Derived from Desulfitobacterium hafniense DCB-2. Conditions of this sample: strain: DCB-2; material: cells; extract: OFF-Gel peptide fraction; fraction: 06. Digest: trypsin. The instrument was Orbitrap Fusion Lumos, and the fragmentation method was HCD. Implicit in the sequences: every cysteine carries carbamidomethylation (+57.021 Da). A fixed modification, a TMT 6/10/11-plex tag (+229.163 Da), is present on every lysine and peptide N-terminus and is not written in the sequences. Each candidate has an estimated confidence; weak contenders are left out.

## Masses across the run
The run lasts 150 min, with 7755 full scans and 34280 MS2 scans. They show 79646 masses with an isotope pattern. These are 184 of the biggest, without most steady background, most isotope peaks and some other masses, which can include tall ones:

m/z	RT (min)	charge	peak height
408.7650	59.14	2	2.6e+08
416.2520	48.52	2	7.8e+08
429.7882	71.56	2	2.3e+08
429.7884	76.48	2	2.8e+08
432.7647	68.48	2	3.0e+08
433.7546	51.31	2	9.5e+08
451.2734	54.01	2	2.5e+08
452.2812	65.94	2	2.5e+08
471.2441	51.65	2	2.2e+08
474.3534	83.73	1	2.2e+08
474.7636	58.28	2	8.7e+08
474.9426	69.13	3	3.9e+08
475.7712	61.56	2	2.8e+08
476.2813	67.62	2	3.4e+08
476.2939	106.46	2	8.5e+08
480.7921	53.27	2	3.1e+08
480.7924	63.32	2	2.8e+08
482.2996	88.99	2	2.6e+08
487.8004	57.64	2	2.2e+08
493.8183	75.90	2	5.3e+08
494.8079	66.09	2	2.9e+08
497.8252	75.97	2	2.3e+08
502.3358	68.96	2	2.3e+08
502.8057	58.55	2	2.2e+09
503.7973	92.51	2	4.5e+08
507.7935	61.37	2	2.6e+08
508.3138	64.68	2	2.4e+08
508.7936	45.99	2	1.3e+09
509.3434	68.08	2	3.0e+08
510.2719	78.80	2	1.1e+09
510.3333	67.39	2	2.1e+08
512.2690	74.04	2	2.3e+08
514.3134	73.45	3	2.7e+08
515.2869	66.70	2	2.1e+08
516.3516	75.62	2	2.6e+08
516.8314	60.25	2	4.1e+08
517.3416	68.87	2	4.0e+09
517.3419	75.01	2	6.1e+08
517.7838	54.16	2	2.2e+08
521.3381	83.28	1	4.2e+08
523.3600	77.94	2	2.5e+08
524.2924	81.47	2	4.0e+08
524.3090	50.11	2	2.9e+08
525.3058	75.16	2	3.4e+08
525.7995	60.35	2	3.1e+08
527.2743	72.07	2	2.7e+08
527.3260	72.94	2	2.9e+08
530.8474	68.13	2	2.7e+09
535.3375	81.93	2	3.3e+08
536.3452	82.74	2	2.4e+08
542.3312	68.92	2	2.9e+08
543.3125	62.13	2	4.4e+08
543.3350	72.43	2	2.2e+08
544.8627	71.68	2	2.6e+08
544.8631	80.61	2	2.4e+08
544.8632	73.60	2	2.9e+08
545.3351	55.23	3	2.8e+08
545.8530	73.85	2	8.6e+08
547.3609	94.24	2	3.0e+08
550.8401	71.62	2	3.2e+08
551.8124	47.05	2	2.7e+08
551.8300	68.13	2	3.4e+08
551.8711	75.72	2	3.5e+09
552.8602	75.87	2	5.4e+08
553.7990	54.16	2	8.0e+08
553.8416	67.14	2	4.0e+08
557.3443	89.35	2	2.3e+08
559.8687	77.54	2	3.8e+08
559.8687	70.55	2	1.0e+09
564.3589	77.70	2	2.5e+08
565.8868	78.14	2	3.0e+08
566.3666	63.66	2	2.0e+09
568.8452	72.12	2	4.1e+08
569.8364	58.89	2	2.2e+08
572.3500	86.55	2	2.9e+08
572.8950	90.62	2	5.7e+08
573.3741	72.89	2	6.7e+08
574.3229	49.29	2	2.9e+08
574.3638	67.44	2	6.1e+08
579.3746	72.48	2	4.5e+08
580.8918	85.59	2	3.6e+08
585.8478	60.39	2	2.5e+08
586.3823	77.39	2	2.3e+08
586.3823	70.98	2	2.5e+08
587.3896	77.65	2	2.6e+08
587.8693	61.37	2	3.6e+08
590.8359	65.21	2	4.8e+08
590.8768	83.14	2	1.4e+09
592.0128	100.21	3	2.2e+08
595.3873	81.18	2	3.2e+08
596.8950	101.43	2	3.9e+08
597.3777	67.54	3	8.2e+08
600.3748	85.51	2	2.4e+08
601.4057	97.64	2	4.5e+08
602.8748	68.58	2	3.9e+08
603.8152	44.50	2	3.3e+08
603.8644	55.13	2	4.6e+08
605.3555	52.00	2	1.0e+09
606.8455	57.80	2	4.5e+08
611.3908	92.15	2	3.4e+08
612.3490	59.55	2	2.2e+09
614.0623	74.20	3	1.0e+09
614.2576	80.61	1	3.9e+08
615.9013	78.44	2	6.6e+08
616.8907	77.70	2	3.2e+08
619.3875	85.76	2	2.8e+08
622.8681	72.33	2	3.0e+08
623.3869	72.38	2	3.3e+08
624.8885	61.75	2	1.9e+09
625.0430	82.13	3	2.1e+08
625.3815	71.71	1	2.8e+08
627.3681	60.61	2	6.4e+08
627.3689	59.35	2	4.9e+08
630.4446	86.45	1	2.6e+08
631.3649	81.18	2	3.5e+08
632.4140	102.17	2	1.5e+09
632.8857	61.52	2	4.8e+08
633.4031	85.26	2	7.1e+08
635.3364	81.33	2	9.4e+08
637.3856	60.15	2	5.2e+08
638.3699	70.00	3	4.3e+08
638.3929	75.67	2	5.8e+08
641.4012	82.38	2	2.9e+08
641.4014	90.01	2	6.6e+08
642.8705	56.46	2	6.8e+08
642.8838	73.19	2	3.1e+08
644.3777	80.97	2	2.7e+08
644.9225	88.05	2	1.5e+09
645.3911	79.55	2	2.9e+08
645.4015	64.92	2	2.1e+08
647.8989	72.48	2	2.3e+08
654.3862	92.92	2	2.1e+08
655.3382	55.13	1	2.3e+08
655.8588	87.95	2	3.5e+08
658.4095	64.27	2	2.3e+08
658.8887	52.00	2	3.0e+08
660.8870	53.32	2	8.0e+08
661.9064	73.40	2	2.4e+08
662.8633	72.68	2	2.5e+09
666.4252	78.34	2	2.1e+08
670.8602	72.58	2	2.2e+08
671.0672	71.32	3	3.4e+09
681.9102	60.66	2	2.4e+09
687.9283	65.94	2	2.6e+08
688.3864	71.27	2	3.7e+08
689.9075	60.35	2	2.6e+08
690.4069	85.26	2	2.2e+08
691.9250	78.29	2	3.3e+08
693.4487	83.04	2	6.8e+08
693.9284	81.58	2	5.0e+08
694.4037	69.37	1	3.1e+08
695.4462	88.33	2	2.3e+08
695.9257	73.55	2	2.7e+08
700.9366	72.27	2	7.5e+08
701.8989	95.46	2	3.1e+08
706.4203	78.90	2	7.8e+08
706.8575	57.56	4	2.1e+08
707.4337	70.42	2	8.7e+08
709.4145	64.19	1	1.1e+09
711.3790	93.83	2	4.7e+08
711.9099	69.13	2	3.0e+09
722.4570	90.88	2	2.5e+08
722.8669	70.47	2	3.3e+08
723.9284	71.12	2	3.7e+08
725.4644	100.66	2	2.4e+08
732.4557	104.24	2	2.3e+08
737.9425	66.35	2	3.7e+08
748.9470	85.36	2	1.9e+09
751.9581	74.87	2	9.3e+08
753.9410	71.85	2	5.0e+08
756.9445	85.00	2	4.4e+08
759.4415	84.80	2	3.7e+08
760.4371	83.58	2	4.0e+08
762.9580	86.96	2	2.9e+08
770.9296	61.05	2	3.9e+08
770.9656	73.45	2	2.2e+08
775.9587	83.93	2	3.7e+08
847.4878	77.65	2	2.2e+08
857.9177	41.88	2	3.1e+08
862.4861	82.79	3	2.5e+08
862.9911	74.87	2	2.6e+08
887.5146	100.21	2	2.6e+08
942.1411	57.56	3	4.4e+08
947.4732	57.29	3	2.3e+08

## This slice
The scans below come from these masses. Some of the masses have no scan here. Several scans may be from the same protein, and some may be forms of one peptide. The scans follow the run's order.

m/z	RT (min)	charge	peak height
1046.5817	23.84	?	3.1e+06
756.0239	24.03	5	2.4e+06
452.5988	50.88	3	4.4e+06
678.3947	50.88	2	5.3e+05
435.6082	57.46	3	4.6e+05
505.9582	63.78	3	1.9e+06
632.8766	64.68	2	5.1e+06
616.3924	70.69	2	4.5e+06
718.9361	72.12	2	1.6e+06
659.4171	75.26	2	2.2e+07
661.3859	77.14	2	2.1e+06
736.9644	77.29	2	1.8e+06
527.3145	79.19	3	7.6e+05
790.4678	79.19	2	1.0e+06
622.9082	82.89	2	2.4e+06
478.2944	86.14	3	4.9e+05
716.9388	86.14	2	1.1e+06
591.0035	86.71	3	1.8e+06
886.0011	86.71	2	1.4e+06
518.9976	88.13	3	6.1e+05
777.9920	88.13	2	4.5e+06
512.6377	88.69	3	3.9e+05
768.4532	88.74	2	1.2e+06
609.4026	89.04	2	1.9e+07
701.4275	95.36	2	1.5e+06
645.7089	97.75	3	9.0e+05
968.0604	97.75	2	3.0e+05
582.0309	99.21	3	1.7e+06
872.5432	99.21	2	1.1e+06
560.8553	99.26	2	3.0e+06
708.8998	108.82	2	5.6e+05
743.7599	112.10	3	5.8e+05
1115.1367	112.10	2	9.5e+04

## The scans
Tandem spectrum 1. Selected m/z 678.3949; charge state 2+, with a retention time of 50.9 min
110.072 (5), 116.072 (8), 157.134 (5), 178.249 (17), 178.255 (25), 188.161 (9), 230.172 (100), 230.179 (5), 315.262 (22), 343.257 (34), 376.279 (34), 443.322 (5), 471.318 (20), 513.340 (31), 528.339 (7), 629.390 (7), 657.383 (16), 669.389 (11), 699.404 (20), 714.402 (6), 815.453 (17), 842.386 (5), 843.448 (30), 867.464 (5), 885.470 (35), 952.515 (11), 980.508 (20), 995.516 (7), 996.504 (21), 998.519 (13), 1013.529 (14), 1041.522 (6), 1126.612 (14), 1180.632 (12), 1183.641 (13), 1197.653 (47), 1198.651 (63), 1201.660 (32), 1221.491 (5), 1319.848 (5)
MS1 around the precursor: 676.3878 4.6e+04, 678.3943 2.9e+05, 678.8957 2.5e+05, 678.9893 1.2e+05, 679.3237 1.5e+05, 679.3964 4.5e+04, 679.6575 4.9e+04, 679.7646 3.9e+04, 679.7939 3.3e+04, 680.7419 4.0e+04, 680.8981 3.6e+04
Possible sequences:
1. LQGEGEHK - 99%
From: DNA topoisomerase 3 (topB, B8FZ29)
Fragment assignments: 110.072 is imm(H); 230.172 is intact tag; 315.262 is a1; 343.257 is b1; 376.279 is y1; 443.322 is a2; 471.318 is b2; 513.340 is y2; 528.339 is b3; 629.390 is a4; 657.383 is b4; 669.389 is p-H2O 2+; 699.404 is y4; 714.402 is b5; 815.453 is a6; 843.448 is b6; 867.464 is y6-H2O; 885.470 is y6; 952.515 is a7; 980.508 is b7; 995.516 is y7-H2O; 996.504 is y7-NH3; 1013.529 is y7

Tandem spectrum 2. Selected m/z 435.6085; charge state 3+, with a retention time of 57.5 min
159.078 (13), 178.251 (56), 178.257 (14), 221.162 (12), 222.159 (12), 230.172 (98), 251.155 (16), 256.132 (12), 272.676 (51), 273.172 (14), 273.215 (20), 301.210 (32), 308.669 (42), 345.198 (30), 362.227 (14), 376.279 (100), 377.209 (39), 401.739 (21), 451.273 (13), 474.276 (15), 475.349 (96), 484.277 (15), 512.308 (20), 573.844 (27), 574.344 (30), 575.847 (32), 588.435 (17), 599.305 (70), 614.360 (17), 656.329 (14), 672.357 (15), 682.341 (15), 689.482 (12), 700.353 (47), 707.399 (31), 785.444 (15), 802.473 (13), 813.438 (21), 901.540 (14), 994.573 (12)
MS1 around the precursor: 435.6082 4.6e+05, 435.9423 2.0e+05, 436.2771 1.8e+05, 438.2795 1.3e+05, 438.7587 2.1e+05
Possible sequences:
1. DRDTLVK - 99%
From: PAS modulated sigma54 specific transcriptional regulator, Fis family (Dhaf_0604, B8FV24)
Fragment assignments: 230.172 is intact tag; 251.155 is b2 2+; 308.669 is b3 2+; 345.198 is b1; 376.279 is y1; 475.349 is y2; 484.277 is b2-NH3; 588.435 is y3; 599.305 is b3-NH3; 689.482 is y4; 700.353 is b4-NH3; 813.438 is b5-NH3

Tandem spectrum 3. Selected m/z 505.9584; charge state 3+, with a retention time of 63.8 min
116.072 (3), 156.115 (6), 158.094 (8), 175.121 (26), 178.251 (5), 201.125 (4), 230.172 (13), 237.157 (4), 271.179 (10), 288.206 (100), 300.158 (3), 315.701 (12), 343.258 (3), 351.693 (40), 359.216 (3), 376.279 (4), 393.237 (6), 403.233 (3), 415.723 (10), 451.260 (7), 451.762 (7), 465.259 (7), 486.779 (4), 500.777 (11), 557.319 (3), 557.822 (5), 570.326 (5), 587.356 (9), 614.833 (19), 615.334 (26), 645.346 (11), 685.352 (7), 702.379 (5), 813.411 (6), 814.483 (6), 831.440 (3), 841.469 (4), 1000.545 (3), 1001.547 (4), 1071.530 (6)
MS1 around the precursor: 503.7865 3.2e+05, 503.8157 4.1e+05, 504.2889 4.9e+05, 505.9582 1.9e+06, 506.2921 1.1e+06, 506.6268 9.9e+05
Possible sequences:
1. SRNDQVALDLR - 99%
From: Argininosuccinate lyase (argH, B8FWX3)
Fragment assignments: 158.094 is y1-NH3; 175.121 is y1; 230.172 is intact tag; 237.157 is b2 2+; 271.179 is y2-NH3; 288.206 is y2; 300.158 is int. ALD; 351.693 is b4 2+; 403.233 is y3; 415.723 is b5 2+; 465.259 is b6 2+; 500.777 is b7 2+; 557.319 is b8 2+; 570.326 is b3-NH3; 587.356 is b3; 614.833 is b9 2+; 615.334 is b9 2+ iso1; 685.352 is b4-NH3; 702.379 is b4; 813.411 is b5-NH3; 814.483 is y7; 1000.545 is b7

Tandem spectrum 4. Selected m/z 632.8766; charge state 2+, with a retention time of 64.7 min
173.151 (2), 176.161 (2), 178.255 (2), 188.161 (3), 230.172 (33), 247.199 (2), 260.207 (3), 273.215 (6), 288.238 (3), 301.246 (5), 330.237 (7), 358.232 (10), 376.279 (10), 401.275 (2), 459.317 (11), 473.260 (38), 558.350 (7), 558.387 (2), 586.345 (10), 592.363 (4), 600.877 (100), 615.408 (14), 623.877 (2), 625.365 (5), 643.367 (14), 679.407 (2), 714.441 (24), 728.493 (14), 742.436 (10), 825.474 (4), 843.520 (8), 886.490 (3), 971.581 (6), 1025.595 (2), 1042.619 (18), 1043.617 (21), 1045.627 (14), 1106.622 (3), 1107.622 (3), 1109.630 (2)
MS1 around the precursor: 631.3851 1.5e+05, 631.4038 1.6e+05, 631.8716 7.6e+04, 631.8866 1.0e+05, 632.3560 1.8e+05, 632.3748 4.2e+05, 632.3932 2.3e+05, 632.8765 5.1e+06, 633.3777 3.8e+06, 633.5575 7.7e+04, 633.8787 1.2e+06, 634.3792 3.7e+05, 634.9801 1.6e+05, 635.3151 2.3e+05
Possible sequences:
1. QDIGVM(ox)K - 99%
From: Uncharacterized protein (Dhaf_4444, B8FVP7)
Fragment assignments: 230.172 is intact tag; 330.237 is a1; 358.232 is b1; 376.279 is y1; 459.317 is y2-CH4SO; 473.260 is b2; 558.350 is a3; 558.387 is y3-CH4SO; 586.345 is b3; 600.877 is p-CH4SO 2+; 615.408 is y4-CH4SO; 623.877 is p-H2O 2+; 643.367 is b4; 679.407 is y4; 714.441 is a5; 728.493 is y5-CH4SO; 742.436 is b5; 825.474 is b6-CH4SO; 843.520 is y6-CH4SO

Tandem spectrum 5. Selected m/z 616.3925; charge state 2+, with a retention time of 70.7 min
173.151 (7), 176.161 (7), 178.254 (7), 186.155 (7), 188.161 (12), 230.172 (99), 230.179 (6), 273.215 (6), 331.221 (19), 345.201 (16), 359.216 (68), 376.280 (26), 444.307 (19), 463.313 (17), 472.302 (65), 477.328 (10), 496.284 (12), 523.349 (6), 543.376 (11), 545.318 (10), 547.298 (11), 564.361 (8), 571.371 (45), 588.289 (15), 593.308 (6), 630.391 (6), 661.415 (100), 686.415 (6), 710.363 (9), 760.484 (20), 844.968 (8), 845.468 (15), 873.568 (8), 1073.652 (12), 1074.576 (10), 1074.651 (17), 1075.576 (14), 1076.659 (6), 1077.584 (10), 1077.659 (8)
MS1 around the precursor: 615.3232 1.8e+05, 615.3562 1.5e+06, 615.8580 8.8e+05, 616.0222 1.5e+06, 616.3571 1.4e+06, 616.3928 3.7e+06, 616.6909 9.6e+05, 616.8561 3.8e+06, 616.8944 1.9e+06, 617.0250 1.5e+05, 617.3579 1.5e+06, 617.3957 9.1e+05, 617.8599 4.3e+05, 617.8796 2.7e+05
Possible sequences:
1. EIVPTSK - 99%
From: DNA topoisomerase 3 (topB, B8FZ29)
Fragment assignments: 230.172 is intact tag; 331.221 is a1; 359.216 is b1; 376.280 is y1; 444.307 is a2; 463.313 is y2; 472.302 is b2; 543.376 is a3; 564.361 is y3; 571.371 is b3; 661.415 is y4; 760.484 is y5; 873.568 is y6

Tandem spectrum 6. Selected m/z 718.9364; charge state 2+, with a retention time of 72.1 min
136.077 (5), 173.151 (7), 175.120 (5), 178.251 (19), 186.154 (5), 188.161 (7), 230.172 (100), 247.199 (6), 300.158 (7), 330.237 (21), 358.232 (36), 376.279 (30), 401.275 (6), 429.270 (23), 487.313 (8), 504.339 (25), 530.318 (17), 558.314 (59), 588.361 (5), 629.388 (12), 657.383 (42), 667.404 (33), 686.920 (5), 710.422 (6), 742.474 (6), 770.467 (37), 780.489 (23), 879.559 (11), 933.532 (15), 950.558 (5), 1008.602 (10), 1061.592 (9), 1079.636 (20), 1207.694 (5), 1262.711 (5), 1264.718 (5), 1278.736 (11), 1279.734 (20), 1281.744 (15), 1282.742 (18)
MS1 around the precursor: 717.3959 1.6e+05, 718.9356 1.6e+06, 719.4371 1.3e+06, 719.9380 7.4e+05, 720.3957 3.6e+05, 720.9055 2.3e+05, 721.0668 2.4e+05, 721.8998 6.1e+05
Possible sequences:
1. QAEVLYQK - 99%
From: Efflux transporter, RND family, MFP subunit (Dhaf_1550, B8FP75)
Fragment assignments: 136.077 is imm(Y); 230.172 is intact tag; 300.158 is int. AEV; 330.237 is a1; 358.232 is b1; 376.279 is y1; 401.275 is a2; 429.270 is b2; 487.313 is y2-NH3; 504.339 is y2; 530.318 is a3; 558.314 is b3; 629.388 is a4; 657.383 is b4; 667.404 is y3; 710.422 is p-NH3 2+; 742.474 is a5; 770.467 is b5; 780.489 is y4; 879.559 is y5; 933.532 is b6; 1008.602 is y6; 1061.592 is b7; 1079.636 is y7

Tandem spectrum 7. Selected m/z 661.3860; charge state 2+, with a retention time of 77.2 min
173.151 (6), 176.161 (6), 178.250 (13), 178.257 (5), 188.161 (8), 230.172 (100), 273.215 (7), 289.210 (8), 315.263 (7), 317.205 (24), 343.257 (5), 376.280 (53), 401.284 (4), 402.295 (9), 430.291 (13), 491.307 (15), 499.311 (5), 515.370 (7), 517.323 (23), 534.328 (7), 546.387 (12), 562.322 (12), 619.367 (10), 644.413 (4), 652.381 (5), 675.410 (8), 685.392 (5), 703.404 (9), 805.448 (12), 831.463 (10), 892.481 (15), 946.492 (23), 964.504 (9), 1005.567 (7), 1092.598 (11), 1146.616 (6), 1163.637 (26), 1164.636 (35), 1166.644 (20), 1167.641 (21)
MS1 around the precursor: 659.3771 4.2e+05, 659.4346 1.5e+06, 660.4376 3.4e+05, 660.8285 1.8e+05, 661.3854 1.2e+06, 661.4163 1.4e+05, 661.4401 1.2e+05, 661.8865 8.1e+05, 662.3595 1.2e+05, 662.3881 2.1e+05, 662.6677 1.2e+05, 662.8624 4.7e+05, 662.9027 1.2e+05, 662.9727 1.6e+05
Possible sequences:
1. SLSWQDK - 99%
From: DNA topoisomerase 3 (topB, B8FZ29)
Fragment assignments: 230.172 is intact tag; 289.210 is a1; 317.205 is b1; 376.280 is y1; 402.295 is a2; 430.291 is b2; 491.307 is y2; 499.311 is b3-H2O; 517.323 is b3; 619.367 is y3; 652.381 is p-H2O 2+; 675.410 is a4; 685.392 is b4-H2O; 703.404 is b4; 805.448 is y4; 831.463 is b5; 892.481 is y5; 946.492 is b6; 1005.567 is y6

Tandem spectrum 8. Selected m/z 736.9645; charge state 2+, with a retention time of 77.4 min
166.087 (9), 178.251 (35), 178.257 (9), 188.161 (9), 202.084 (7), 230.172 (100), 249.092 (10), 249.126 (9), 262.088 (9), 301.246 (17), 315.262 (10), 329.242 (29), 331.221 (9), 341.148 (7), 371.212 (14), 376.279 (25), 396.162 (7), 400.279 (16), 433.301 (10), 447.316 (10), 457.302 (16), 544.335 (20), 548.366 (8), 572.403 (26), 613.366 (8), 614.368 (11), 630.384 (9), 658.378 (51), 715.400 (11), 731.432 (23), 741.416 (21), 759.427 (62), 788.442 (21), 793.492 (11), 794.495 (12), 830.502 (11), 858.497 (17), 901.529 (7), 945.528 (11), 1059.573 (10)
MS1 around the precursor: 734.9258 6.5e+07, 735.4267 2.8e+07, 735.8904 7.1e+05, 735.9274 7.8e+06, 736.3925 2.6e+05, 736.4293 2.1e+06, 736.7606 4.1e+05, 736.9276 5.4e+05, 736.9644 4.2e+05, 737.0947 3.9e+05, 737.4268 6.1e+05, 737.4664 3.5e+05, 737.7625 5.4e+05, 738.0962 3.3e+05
Possible sequences:
1. TTVQEIPVK - 90%
From: Efflux transporter, RND family, MFP subunit (Dhaf_1550, B8FP75)
Fragment assignments: 230.172 is intact tag; 331.221 is b1; 376.279 is y1; 572.403 is y3; 788.442 is b5; 901.529 is b6

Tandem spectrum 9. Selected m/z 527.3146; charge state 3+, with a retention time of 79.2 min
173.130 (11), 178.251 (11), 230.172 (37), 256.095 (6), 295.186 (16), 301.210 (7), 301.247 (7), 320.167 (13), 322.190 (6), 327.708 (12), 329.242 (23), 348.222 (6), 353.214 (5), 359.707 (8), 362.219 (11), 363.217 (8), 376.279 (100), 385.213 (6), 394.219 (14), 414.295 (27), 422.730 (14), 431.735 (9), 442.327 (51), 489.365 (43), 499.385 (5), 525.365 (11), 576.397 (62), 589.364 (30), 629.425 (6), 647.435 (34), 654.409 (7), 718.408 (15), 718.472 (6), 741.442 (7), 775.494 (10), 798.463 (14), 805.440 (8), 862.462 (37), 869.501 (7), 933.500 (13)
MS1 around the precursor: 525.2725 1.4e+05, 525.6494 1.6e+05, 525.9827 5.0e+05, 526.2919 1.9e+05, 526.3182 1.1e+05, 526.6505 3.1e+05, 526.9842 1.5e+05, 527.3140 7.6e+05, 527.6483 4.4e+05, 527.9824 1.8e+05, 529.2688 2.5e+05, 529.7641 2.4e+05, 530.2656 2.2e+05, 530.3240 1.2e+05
Possible sequences:
1. VLM(ox)ESGAASLK - 99%
From: Efflux transporter, RND family, MFP subunit (Dhaf_1550, B8FP75)
Fragment assignments: 230.172 is intact tag; 301.247 is a1; 329.242 is b1; 376.279 is y1; 442.327 is b2; 489.365 is y2; 525.365 is b3-CH4SO; 576.397 is y3; 589.364 is b3; 629.425 is y4-H2O; 647.435 is y4; 654.409 is b4-CH4SO; 718.408 is b4; 718.472 is y5; 741.442 is b5-CH4SO; 775.494 is y6; 798.463 is b6-CH4SO; 805.440 is b5; 862.462 is b6; 869.501 is b7-CH4SO; 933.500 is b7

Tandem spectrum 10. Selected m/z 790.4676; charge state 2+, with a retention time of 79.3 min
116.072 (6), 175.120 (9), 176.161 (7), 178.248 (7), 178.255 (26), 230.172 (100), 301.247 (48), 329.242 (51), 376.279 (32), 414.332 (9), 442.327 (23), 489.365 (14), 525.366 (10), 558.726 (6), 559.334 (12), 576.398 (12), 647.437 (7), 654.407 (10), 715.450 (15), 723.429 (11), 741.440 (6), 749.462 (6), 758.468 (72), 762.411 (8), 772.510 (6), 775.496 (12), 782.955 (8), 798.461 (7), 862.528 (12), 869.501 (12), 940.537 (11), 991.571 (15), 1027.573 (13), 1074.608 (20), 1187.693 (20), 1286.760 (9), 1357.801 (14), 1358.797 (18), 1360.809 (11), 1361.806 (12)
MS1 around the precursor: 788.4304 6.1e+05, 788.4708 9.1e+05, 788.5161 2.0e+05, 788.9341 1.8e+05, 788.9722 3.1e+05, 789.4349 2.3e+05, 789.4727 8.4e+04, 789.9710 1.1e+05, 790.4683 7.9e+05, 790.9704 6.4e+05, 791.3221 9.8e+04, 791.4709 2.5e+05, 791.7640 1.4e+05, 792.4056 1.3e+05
The same neutral mass as scan 9, in a different charge state and at about the same time. The peaks in common include scan 9's b1, b2, y1, y2, y3, y4 and y6.
Possible sequences:
1. VLM(ox)ESGAASLK - 99%
From: Efflux transporter, RND family, MFP subunit (Dhaf_1550, B8FP75)
Fragment assignments: 230.172 is intact tag; 301.247 is a1; 329.242 is b1; 376.279 is y1; 414.332 is a2; 442.327 is b2; 489.365 is y2; 525.366 is b3-CH4SO; 576.398 is y3; 647.437 is y4; 654.407 is b4-CH4SO; 741.440 is b5-CH4SO; 758.468 is y6-NH3; 775.496 is y6; 798.461 is b6-CH4SO; 862.528 is y7; 869.501 is b7-CH4SO; 940.537 is b8-CH4SO; 991.571 is y8; 1027.573 is b9-CH4SO; 1074.608 is y9-CH4SO; 1187.693 is y10-CH4SO

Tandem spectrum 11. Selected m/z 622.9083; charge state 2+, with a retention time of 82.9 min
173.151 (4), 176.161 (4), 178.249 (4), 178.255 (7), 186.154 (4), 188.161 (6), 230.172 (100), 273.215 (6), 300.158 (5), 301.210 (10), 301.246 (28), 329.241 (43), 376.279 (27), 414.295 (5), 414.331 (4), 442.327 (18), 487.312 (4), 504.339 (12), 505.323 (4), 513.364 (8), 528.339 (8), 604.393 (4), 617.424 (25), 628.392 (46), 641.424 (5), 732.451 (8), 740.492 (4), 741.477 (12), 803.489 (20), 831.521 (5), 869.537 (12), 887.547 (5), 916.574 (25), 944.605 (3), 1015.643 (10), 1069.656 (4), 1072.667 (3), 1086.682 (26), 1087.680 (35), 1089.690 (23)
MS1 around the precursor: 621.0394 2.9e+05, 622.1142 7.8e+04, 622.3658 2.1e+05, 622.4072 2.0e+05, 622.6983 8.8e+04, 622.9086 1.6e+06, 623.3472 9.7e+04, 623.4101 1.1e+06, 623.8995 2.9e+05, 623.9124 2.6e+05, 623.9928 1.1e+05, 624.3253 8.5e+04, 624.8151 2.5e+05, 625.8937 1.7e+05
Possible sequences:
1. VIADLQK - 99%
From: Diguanylate cyclase/phosphodiesterase with PAS/PAC sensor(S) (Dhaf_4544, B8FWP7)
Fragment assignments: 230.172 is intact tag; 300.158 is int. IAD; 301.246 is a1; 329.241 is b1; 376.279 is y1; 414.331 is a2; 442.327 is b2; 487.312 is y2-NH3; 504.339 is y2; 513.364 is b3; 617.424 is y3; 628.392 is b4; 732.451 is y4; 741.477 is b5; 803.489 is y5; 869.537 is b6; 916.574 is y6

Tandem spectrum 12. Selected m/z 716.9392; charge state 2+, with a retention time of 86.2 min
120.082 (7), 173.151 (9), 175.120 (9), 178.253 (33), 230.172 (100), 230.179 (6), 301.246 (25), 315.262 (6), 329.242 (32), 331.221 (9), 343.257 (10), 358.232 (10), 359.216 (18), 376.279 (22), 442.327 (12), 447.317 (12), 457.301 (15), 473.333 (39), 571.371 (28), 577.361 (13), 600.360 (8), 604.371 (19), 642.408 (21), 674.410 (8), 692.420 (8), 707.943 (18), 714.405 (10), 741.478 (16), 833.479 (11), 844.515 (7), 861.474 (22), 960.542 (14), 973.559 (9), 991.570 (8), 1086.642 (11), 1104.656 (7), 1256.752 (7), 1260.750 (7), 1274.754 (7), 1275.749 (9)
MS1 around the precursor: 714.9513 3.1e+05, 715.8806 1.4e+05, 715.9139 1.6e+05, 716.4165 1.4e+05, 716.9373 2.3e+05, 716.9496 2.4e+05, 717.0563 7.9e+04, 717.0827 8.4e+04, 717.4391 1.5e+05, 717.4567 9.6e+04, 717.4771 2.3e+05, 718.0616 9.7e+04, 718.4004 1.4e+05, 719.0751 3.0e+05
Possible sequences:
1. EIQNFVPK - 99%
From: DNA topoisomerase 3 (topB, B8FZ29)
Fragment assignments: 120.082 is imm(F); 230.172 is intact tag; 331.221 is a1; 359.216 is b1; 376.279 is y1; 473.333 is y2; 600.360 is b3; 714.405 is b4; 833.479 is a5; 861.474 is b5; 960.542 is b6

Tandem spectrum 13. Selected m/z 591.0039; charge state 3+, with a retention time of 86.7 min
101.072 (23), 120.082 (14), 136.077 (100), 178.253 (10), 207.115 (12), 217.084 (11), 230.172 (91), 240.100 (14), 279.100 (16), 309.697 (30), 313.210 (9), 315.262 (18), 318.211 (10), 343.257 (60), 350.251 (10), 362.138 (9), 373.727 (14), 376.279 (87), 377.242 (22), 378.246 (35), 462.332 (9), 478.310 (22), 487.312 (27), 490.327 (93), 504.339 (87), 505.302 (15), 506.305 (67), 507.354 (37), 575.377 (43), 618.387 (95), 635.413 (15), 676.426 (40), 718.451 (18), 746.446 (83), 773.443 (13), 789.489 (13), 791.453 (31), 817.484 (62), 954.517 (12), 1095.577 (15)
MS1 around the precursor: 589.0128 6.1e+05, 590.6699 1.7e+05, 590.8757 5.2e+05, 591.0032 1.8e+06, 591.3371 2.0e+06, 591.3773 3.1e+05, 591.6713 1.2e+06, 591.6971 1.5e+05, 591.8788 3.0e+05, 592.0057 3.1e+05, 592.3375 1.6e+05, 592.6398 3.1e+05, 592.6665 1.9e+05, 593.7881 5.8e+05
Possible sequences:
1. LFQQAYDTAQK - 99%
From: Efflux transporter, RND family, MFP subunit (Dhaf_1550, B8FP75)
Fragment assignments: 101.072 is imm(Q); 120.082 is imm(F); 136.077 is imm(Y); 217.084 is int. DT; 230.172 is intact tag; 279.100 is int. YD; 315.262 is a1; 343.257 is b1; 376.279 is y1; 462.332 is a2; 487.312 is y2-NH3; 490.327 is b2; 504.339 is y2; 575.377 is y3; 618.387 is b3; 676.426 is y4; 718.451 is a4; 746.446 is b4; 773.443 is y5-H2O; 789.489 is a5; 791.453 is y5; 817.484 is b5; 954.517 is y6; 1095.577 is b7

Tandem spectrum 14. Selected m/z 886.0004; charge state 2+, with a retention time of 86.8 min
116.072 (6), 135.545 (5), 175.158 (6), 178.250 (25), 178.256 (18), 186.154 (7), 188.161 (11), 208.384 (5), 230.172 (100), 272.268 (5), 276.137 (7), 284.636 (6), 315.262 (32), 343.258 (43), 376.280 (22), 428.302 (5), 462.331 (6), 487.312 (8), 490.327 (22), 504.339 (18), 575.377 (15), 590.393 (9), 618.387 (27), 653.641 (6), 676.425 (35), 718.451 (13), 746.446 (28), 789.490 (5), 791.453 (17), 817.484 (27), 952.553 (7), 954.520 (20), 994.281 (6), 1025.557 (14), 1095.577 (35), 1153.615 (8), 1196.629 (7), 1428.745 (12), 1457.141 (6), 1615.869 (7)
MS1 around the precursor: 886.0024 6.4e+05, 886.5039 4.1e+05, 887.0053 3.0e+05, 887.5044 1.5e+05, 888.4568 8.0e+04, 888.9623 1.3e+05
The same neutral mass as scan 13, at another charge and at about the same time. Shared peaks include that scan's b5, b7, y1, y2, y3, y4, y5 and y6.
Possible sequences:
1. LFQQAYDTAQK - 99%
From: Efflux transporter, RND family, MFP subunit (Dhaf_1550, B8FP75)
Fragment assignments: 230.172 is intact tag; 276.137 is int. FQ; 315.262 is a1; 343.258 is b1; 376.280 is y1; 462.331 is a2; 487.312 is y2-NH3; 490.327 is b2; 504.339 is y2; 575.377 is y3; 590.393 is a3; 618.387 is b3; 676.425 is y4; 718.451 is a4; 746.446 is b4; 789.490 is a5; 791.453 is y5; 817.484 is b5; 954.520 is y6; 1025.557 is y7; 1095.577 is b7; 1153.615 is y8; 1196.629 is b8; 1428.745 is y10

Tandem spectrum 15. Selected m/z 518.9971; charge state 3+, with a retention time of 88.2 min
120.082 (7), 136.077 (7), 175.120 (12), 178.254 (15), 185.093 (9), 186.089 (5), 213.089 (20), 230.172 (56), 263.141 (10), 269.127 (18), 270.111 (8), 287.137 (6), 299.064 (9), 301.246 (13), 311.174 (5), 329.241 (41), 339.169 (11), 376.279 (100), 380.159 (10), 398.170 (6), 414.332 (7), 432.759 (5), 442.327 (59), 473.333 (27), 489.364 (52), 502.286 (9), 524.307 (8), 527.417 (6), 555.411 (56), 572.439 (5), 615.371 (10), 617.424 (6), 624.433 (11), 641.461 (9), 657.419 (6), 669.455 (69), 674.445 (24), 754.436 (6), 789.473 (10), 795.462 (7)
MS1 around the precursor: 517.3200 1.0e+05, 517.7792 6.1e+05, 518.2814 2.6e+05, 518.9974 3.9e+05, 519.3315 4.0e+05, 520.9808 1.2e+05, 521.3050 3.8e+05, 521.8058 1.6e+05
Possible sequences:
1. VILNPDGQIK - 99%
From: Efflux transporter, RND family, MFP subunit (Dhaf_1550, B8FP75)
Fragment assignments: 185.093 is int. PD-CO; 186.089 is int. GQ; 213.089 is int. PD; 230.172 is intact tag; 270.111 is int. PDG; 301.246 is a1; 329.241 is b1; 376.279 is y1; 398.170 is int. PDGQ; 414.332 is a2; 442.327 is b2; 489.364 is y2; 527.417 is a3; 555.411 is b3; 617.424 is y3; 641.461 is a4; 657.419 is y4-NH3; 669.455 is b4; 674.445 is y4; 789.473 is y5

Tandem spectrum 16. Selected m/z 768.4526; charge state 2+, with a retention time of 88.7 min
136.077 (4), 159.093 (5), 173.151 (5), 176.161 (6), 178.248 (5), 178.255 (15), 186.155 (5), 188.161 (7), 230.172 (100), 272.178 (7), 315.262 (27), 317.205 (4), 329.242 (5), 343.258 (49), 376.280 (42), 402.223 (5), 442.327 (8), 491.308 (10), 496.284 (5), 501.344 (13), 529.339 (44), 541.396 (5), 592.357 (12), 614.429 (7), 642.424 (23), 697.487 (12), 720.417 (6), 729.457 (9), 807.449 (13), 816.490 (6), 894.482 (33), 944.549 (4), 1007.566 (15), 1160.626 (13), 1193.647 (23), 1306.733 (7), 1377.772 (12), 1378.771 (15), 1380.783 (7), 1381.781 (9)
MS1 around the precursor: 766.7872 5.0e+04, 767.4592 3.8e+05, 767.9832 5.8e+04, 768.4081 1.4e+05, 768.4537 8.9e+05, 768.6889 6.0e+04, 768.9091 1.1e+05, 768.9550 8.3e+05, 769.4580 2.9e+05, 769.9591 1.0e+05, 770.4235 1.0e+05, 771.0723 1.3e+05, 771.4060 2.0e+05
Possible sequences:
1. LWISSQTDK - 99%
From: DNA topoisomerase 3 (topB, B8FZ29)
Fragment assignments: 159.093 is imm(W); 230.172 is intact tag; 315.262 is a1; 343.258 is b1; 376.280 is y1; 491.308 is y2; 501.344 is a2; 529.339 is b2; 592.357 is y3; 614.429 is a3; 642.424 is b3; 720.417 is y4; 729.457 is b4; 807.449 is y5; 816.490 is b5; 894.482 is y6; 944.549 is b6; 1007.566 is y7; 1160.626 is b8; 1193.647 is y8

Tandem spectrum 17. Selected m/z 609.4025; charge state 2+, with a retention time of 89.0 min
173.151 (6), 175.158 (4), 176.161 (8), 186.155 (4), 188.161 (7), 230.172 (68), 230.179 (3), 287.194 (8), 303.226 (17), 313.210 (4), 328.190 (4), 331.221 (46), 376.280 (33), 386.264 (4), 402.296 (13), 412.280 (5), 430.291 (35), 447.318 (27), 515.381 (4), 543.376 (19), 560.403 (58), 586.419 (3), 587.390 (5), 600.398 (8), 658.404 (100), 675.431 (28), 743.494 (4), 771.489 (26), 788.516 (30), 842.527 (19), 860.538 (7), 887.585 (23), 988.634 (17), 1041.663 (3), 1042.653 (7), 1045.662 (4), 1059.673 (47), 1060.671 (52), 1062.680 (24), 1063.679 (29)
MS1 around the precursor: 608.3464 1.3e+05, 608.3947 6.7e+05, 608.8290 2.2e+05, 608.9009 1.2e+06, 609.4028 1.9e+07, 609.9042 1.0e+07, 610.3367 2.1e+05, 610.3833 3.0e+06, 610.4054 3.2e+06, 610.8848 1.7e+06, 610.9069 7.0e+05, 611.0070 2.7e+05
Possible sequences:
1. TVLDLAK - 99%
From: Argininosuccinate lyase (argH, B8FWX3)
Fragment assignments: 230.172 is intact tag; 303.226 is a1; 328.190 is int. VLD; 331.221 is b1; 376.280 is y1; 402.296 is a2; 412.280 is b2-H2O; 430.291 is b2; 447.318 is y2; 515.381 is a3; 543.376 is b3; 560.403 is y3; 600.398 is p-H2O 2+; 658.404 is b4; 675.431 is y4; 743.494 is a5; 771.489 is b5; 788.516 is y5; 842.527 is b6; 887.585 is y6

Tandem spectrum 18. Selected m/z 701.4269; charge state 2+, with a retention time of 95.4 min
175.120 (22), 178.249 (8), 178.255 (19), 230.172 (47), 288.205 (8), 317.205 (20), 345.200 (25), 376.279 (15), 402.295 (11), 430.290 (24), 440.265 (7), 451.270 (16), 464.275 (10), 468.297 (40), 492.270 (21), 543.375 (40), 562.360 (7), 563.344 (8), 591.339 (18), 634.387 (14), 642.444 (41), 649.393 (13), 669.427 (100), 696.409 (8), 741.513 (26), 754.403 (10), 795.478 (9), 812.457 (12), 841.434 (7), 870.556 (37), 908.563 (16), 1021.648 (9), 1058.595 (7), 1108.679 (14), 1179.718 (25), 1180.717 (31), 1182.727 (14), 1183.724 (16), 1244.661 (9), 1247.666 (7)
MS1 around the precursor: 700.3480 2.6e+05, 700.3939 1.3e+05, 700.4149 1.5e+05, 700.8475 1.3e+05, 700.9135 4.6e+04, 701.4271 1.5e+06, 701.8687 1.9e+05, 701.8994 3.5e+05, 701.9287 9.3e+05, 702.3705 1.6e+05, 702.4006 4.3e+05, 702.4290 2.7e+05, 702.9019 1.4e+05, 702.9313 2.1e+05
Possible sequences:
1. SLLVVEPM(ox)LR - 99%
From: Argininosuccinate lyase (argH, B8FWX3)
Fragment assignments: 175.120 is y1; 230.172 is intact tag; 288.205 is y2; 317.205 is b1; 402.295 is a2; 430.290 is b2; 468.297 is y4-CH4SO; 543.375 is b3; 642.444 is b4; 669.427 is p-CH4SO 2+; 696.409 is y6-CH4SO; 741.513 is b5; 795.478 is y7-CH4SO; 870.556 is b6; 908.563 is y8-CH4SO; 1021.648 is y9-CH4SO
Probable co-eluting peptide: DFVYSWK (2+), giving 376.279 is y1; 492.270 is b2; 562.360 is y2; 591.339 is b3; 649.393 is y3; 754.403 is b4; 812.457 is y4; 841.434 is b5; 1058.595 is y6

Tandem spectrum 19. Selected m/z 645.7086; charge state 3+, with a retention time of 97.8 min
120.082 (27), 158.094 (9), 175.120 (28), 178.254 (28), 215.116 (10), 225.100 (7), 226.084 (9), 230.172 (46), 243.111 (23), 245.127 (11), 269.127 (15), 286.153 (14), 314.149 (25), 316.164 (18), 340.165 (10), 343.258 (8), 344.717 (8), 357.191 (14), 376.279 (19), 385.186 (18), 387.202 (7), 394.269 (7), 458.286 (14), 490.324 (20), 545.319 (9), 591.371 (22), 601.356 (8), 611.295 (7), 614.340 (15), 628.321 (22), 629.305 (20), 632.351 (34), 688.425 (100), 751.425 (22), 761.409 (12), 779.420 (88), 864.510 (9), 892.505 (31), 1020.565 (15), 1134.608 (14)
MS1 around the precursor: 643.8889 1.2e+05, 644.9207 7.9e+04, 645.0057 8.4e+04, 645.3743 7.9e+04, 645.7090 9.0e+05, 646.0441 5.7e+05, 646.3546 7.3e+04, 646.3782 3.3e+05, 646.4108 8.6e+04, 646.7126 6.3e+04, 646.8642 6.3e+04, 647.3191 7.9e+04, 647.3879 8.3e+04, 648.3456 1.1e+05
Possible sequences:
1. IDSSFIQNIPTNK - 99%
From: Diguanylate cyclase/phosphodiesterase with PAS/PAC sensor(S) (Dhaf_4544, B8FWP7)
Fragment assignments: 120.082 is imm(F); 215.116 is int. QN-CO; 230.172 is intact tag; 243.111 is int. QN; 343.258 is b1; 344.717 is y4 2+; 376.279 is y1; 458.286 is b2; 490.324 is y2; 545.319 is b3; 591.371 is y3; 614.340 is b4-H2O; 632.351 is b4; 688.425 is y4; 751.425 is a5; 761.409 is b5-H2O; 779.420 is b5; 864.510 is a6; 892.505 is b6; 1020.565 is b7; 1134.608 is b8

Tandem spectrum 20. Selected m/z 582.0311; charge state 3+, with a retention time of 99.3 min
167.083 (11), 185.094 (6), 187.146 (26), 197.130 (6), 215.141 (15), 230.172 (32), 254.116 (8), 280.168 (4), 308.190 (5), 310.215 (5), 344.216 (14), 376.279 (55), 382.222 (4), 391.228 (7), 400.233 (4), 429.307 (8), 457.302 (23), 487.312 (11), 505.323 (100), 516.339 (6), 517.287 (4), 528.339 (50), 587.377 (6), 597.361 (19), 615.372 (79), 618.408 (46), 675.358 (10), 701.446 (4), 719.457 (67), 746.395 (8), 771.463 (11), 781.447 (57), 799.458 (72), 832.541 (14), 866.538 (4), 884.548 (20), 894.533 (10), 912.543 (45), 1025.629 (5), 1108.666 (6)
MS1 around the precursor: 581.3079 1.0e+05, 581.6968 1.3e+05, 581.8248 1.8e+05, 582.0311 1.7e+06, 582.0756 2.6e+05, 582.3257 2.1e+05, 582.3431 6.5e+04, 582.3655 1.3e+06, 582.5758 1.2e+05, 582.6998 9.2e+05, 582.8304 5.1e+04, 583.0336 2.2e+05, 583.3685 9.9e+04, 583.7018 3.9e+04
Possible sequences:
1. NLASPSLITLEK - 99%
From: Transcriptional regulator, XRE family (Dhaf_1035, B8FZM1)
Fragment assignments: 167.083 is int. SP-H2O; 185.094 is int. SP; 187.146 is int. IT-CO; 197.130 is int. IT-H2O; 215.141 is int. IT; 230.172 is intact tag; 344.216 is b1; 376.279 is y1; 429.307 is a2; 457.302 is b2; 487.312 is y2-H2O; 505.323 is y2; 528.339 is b3; 587.377 is a4; 597.361 is b4-H2O; 615.372 is b4; 618.408 is y3; 701.446 is y4-H2O; 719.457 is y4; 771.463 is a6; 781.447 is b6-H2O; 799.458 is b6; 832.541 is y5; 884.548 is a7; 894.533 is b7-H2O; 912.543 is b7; 1025.629 is b8; 1108.666 is b9-H2O

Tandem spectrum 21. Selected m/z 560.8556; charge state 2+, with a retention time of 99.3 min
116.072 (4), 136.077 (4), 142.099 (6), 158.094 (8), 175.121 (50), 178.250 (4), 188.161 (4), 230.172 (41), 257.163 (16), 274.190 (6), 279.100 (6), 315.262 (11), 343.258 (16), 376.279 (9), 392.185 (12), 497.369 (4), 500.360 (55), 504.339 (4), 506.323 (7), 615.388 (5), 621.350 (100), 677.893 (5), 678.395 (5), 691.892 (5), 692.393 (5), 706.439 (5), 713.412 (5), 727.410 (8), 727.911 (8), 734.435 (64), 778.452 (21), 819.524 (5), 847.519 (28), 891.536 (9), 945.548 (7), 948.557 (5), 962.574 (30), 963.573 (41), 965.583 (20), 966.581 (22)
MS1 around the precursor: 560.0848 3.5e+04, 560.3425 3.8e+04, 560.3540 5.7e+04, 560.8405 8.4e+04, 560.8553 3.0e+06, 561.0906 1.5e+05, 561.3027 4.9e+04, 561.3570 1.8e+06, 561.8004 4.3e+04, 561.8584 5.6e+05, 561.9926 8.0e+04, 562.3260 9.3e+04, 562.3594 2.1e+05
Possible sequences:
1. IYDLIVR - 99%
From: DNA topoisomerase 3 (topB, B8FZ29)
Fragment assignments: 136.077 is imm(Y); 158.094 is y1-NH3; 175.121 is y1; 230.172 is intact tag; 257.163 is y2-NH3; 274.190 is y2; 279.100 is int. YD; 315.262 is a1; 343.258 is b1; 392.185 is int. YDL; 500.360 is y4; 506.323 is b2; 615.388 is y5; 621.350 is b3; 706.439 is a4; 734.435 is b4; 778.452 is y6; 819.524 is a5; 847.519 is b5

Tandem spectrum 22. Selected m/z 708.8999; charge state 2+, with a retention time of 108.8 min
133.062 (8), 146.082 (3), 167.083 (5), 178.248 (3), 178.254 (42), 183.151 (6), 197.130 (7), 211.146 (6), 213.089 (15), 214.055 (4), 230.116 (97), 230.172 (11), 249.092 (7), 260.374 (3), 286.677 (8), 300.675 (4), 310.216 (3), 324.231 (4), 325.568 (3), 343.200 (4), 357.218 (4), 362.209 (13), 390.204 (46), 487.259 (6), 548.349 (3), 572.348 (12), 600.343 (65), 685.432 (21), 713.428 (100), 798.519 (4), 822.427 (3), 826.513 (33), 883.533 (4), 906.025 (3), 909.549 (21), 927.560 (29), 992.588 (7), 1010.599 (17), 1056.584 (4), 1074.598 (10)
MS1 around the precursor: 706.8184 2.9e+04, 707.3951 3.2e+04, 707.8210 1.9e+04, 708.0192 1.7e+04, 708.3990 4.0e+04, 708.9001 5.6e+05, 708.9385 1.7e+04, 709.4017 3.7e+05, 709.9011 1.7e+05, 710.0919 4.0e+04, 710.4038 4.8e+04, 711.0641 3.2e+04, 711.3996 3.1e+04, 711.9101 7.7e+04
Possible sequences:
1. CPLIITM(ox)LPN - 99%
From: 2-hydroxy-3-oxopropionate reductase (Dhaf_1173, B8G116)
Fragment assignments: 133.062 is y1; 183.151 is int. PL-CO; 211.146 is int. PL; 213.089 is y2-NH3; 230.116 is y2; 230.172 is intact tag; 249.092 is int. TM(ox); 324.231 is int. PLI; 343.200 is y3; 362.209 is a1; 390.204 is b1; 487.259 is b2; 572.348 is a3; 600.343 is b3; 685.432 is a4; 713.428 is b4; 798.519 is a5; 826.513 is b5; 909.549 is b6-H2O; 927.560 is b6; 1010.599 is b7-CH4SO; 1056.584 is b7-H2O; 1074.598 is b7

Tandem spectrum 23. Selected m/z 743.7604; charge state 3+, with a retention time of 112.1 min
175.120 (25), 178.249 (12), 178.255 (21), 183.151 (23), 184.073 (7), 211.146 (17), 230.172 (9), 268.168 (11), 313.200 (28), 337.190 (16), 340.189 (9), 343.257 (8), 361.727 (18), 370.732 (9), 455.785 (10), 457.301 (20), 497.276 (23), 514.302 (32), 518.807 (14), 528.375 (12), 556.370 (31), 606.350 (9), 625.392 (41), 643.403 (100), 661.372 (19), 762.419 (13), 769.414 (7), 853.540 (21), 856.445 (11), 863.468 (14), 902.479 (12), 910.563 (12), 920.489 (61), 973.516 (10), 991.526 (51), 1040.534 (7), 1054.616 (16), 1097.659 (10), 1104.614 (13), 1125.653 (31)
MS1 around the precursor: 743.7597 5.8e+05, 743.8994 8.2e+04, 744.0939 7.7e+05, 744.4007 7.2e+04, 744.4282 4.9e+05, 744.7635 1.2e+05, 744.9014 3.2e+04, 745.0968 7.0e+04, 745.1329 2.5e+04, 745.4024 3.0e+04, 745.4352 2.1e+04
Possible sequences:
1. LNVSPLGSGALAGTTFPLER - 99%
From: Argininosuccinate lyase (argH, B8FWX3)
Fragment assignments: 175.120 is y1; 183.151 is int. PL-CO; 211.146 is int. PL; 230.172 is intact tag; 268.168 is int. PLG; 340.189 is int. PLE; 343.257 is b1; 457.301 is b2; 497.276 is y4-NH3; 514.302 is y4; 528.375 is a3; 556.370 is b3; 625.392 is b4-H2O; 643.403 is b4; 661.372 is y5; 762.419 is y6; 853.540 is b6; 863.468 is y7; 902.479 is y8-H2O; 910.563 is b7; 920.489 is y8; 973.516 is y9-H2O; 991.526 is y9; 1054.616 is b9; 1097.659 is a10; 1104.614 is y10; 1125.653 is b10

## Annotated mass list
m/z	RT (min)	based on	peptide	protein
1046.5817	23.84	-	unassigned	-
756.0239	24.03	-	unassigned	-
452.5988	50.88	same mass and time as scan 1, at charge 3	LQGEGEHK	topB
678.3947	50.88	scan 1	LQGEGEHK	topB
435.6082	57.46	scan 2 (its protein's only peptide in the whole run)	DRDTLVK	PAS modulated sigma54 specific transcriptional regulator, Fis family (B8FV24) (rests on one peptide)
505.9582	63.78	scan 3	SRNDQVALDLR	argH
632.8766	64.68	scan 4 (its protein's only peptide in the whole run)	QDIGVM(ox)K	Uncharacterized protein (B8FVP7) (rests on one peptide)
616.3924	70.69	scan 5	EIVPTSK	topB
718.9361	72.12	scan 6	QAEVLYQK	Efflux transporter, RND family, MFP subunit (B8FP75)
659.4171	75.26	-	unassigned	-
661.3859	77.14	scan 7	SLSWQDK	topB
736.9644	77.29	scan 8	TTVQEIPVK	Efflux transporter, RND family, MFP subunit (B8FP75)
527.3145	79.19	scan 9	VLM(ox)ESGAASLK	Efflux transporter, RND family, MFP subunit (B8FP75)
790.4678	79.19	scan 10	VLM(ox)ESGAASLK	Efflux transporter, RND family, MFP subunit (B8FP75)
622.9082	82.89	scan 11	VIADLQK	Diguanylate cyclase/phosphodiesterase with PAS/PAC sensor(S) (B8FWP7)
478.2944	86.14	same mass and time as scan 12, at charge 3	EIQNFVPK	topB
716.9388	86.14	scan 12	EIQNFVPK	topB
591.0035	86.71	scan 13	LFQQAYDTAQK	Efflux transporter, RND family, MFP subunit (B8FP75)
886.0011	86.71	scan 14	LFQQAYDTAQK	Efflux transporter, RND family, MFP subunit (B8FP75)
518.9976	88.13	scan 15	VILNPDGQIK	Efflux transporter, RND family, MFP subunit (B8FP75)
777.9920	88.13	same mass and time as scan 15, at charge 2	VILNPDGQIK	Efflux transporter, RND family, MFP subunit (B8FP75)
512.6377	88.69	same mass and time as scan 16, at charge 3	LWISSQTDK	topB
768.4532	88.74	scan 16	LWISSQTDK	topB
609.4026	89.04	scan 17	TVLDLAK	argH
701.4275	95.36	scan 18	SLLVVEPM(ox)LR	argH
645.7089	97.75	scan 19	IDSSFIQNIPTNK	Diguanylate cyclase/phosphodiesterase with PAS/PAC sensor(S) (B8FWP7)
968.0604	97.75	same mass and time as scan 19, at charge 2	IDSSFIQNIPTNK	Diguanylate cyclase/phosphodiesterase with PAS/PAC sensor(S) (B8FWP7)
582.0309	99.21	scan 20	NLASPSLITLEK	Transcriptional regulator, XRE family (B8FZM1)
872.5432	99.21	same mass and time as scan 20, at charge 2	NLASPSLITLEK	Transcriptional regulator, XRE family (B8FZM1)
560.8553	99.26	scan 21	IYDLIVR	topB
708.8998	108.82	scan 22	CPLIITM(ox)LPN	2-hydroxy-3-oxopropionate reductase (B8G116)
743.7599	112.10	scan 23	LNVSPLGSGALAGTTFPLER	argH
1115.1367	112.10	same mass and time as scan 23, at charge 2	LNVSPLGSGALAGTTFPLER	argH

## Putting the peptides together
- Scans 1, 5, 7, 12, 16 and 21: 6 peptides of DNA topoisomerase 3 (topB, B8FZ29). These scans cover residues 130-138, 205-212, 225-231, 387-393, 537-543 and 661-668 of its 729 residues.
- Scans 3, 17, 18 and 23: 4 peptides of Argininosuccinate lyase (argH, B8FWX3). These scans cover residues 107-117, 137-143, 189-208 and 337-346 of its 461 residues.
- Scans 6, 8, 9, 10, 13, 14 and 15: 5 peptides of Efflux transporter, RND family, MFP subunit (Dhaf_1550, B8FP75). These scans cover residues 85-93, 139-149, 156-166, 199-206 and 392-401 of its 413 residues.
- Scans 11 and 19: 2 peptides of Diguanylate cyclase/phosphodiesterase with PAS/PAC sensor(S) (Dhaf_4544, B8FWP7). These scans cover residues 469-475 and 508-520 of its 596 residues.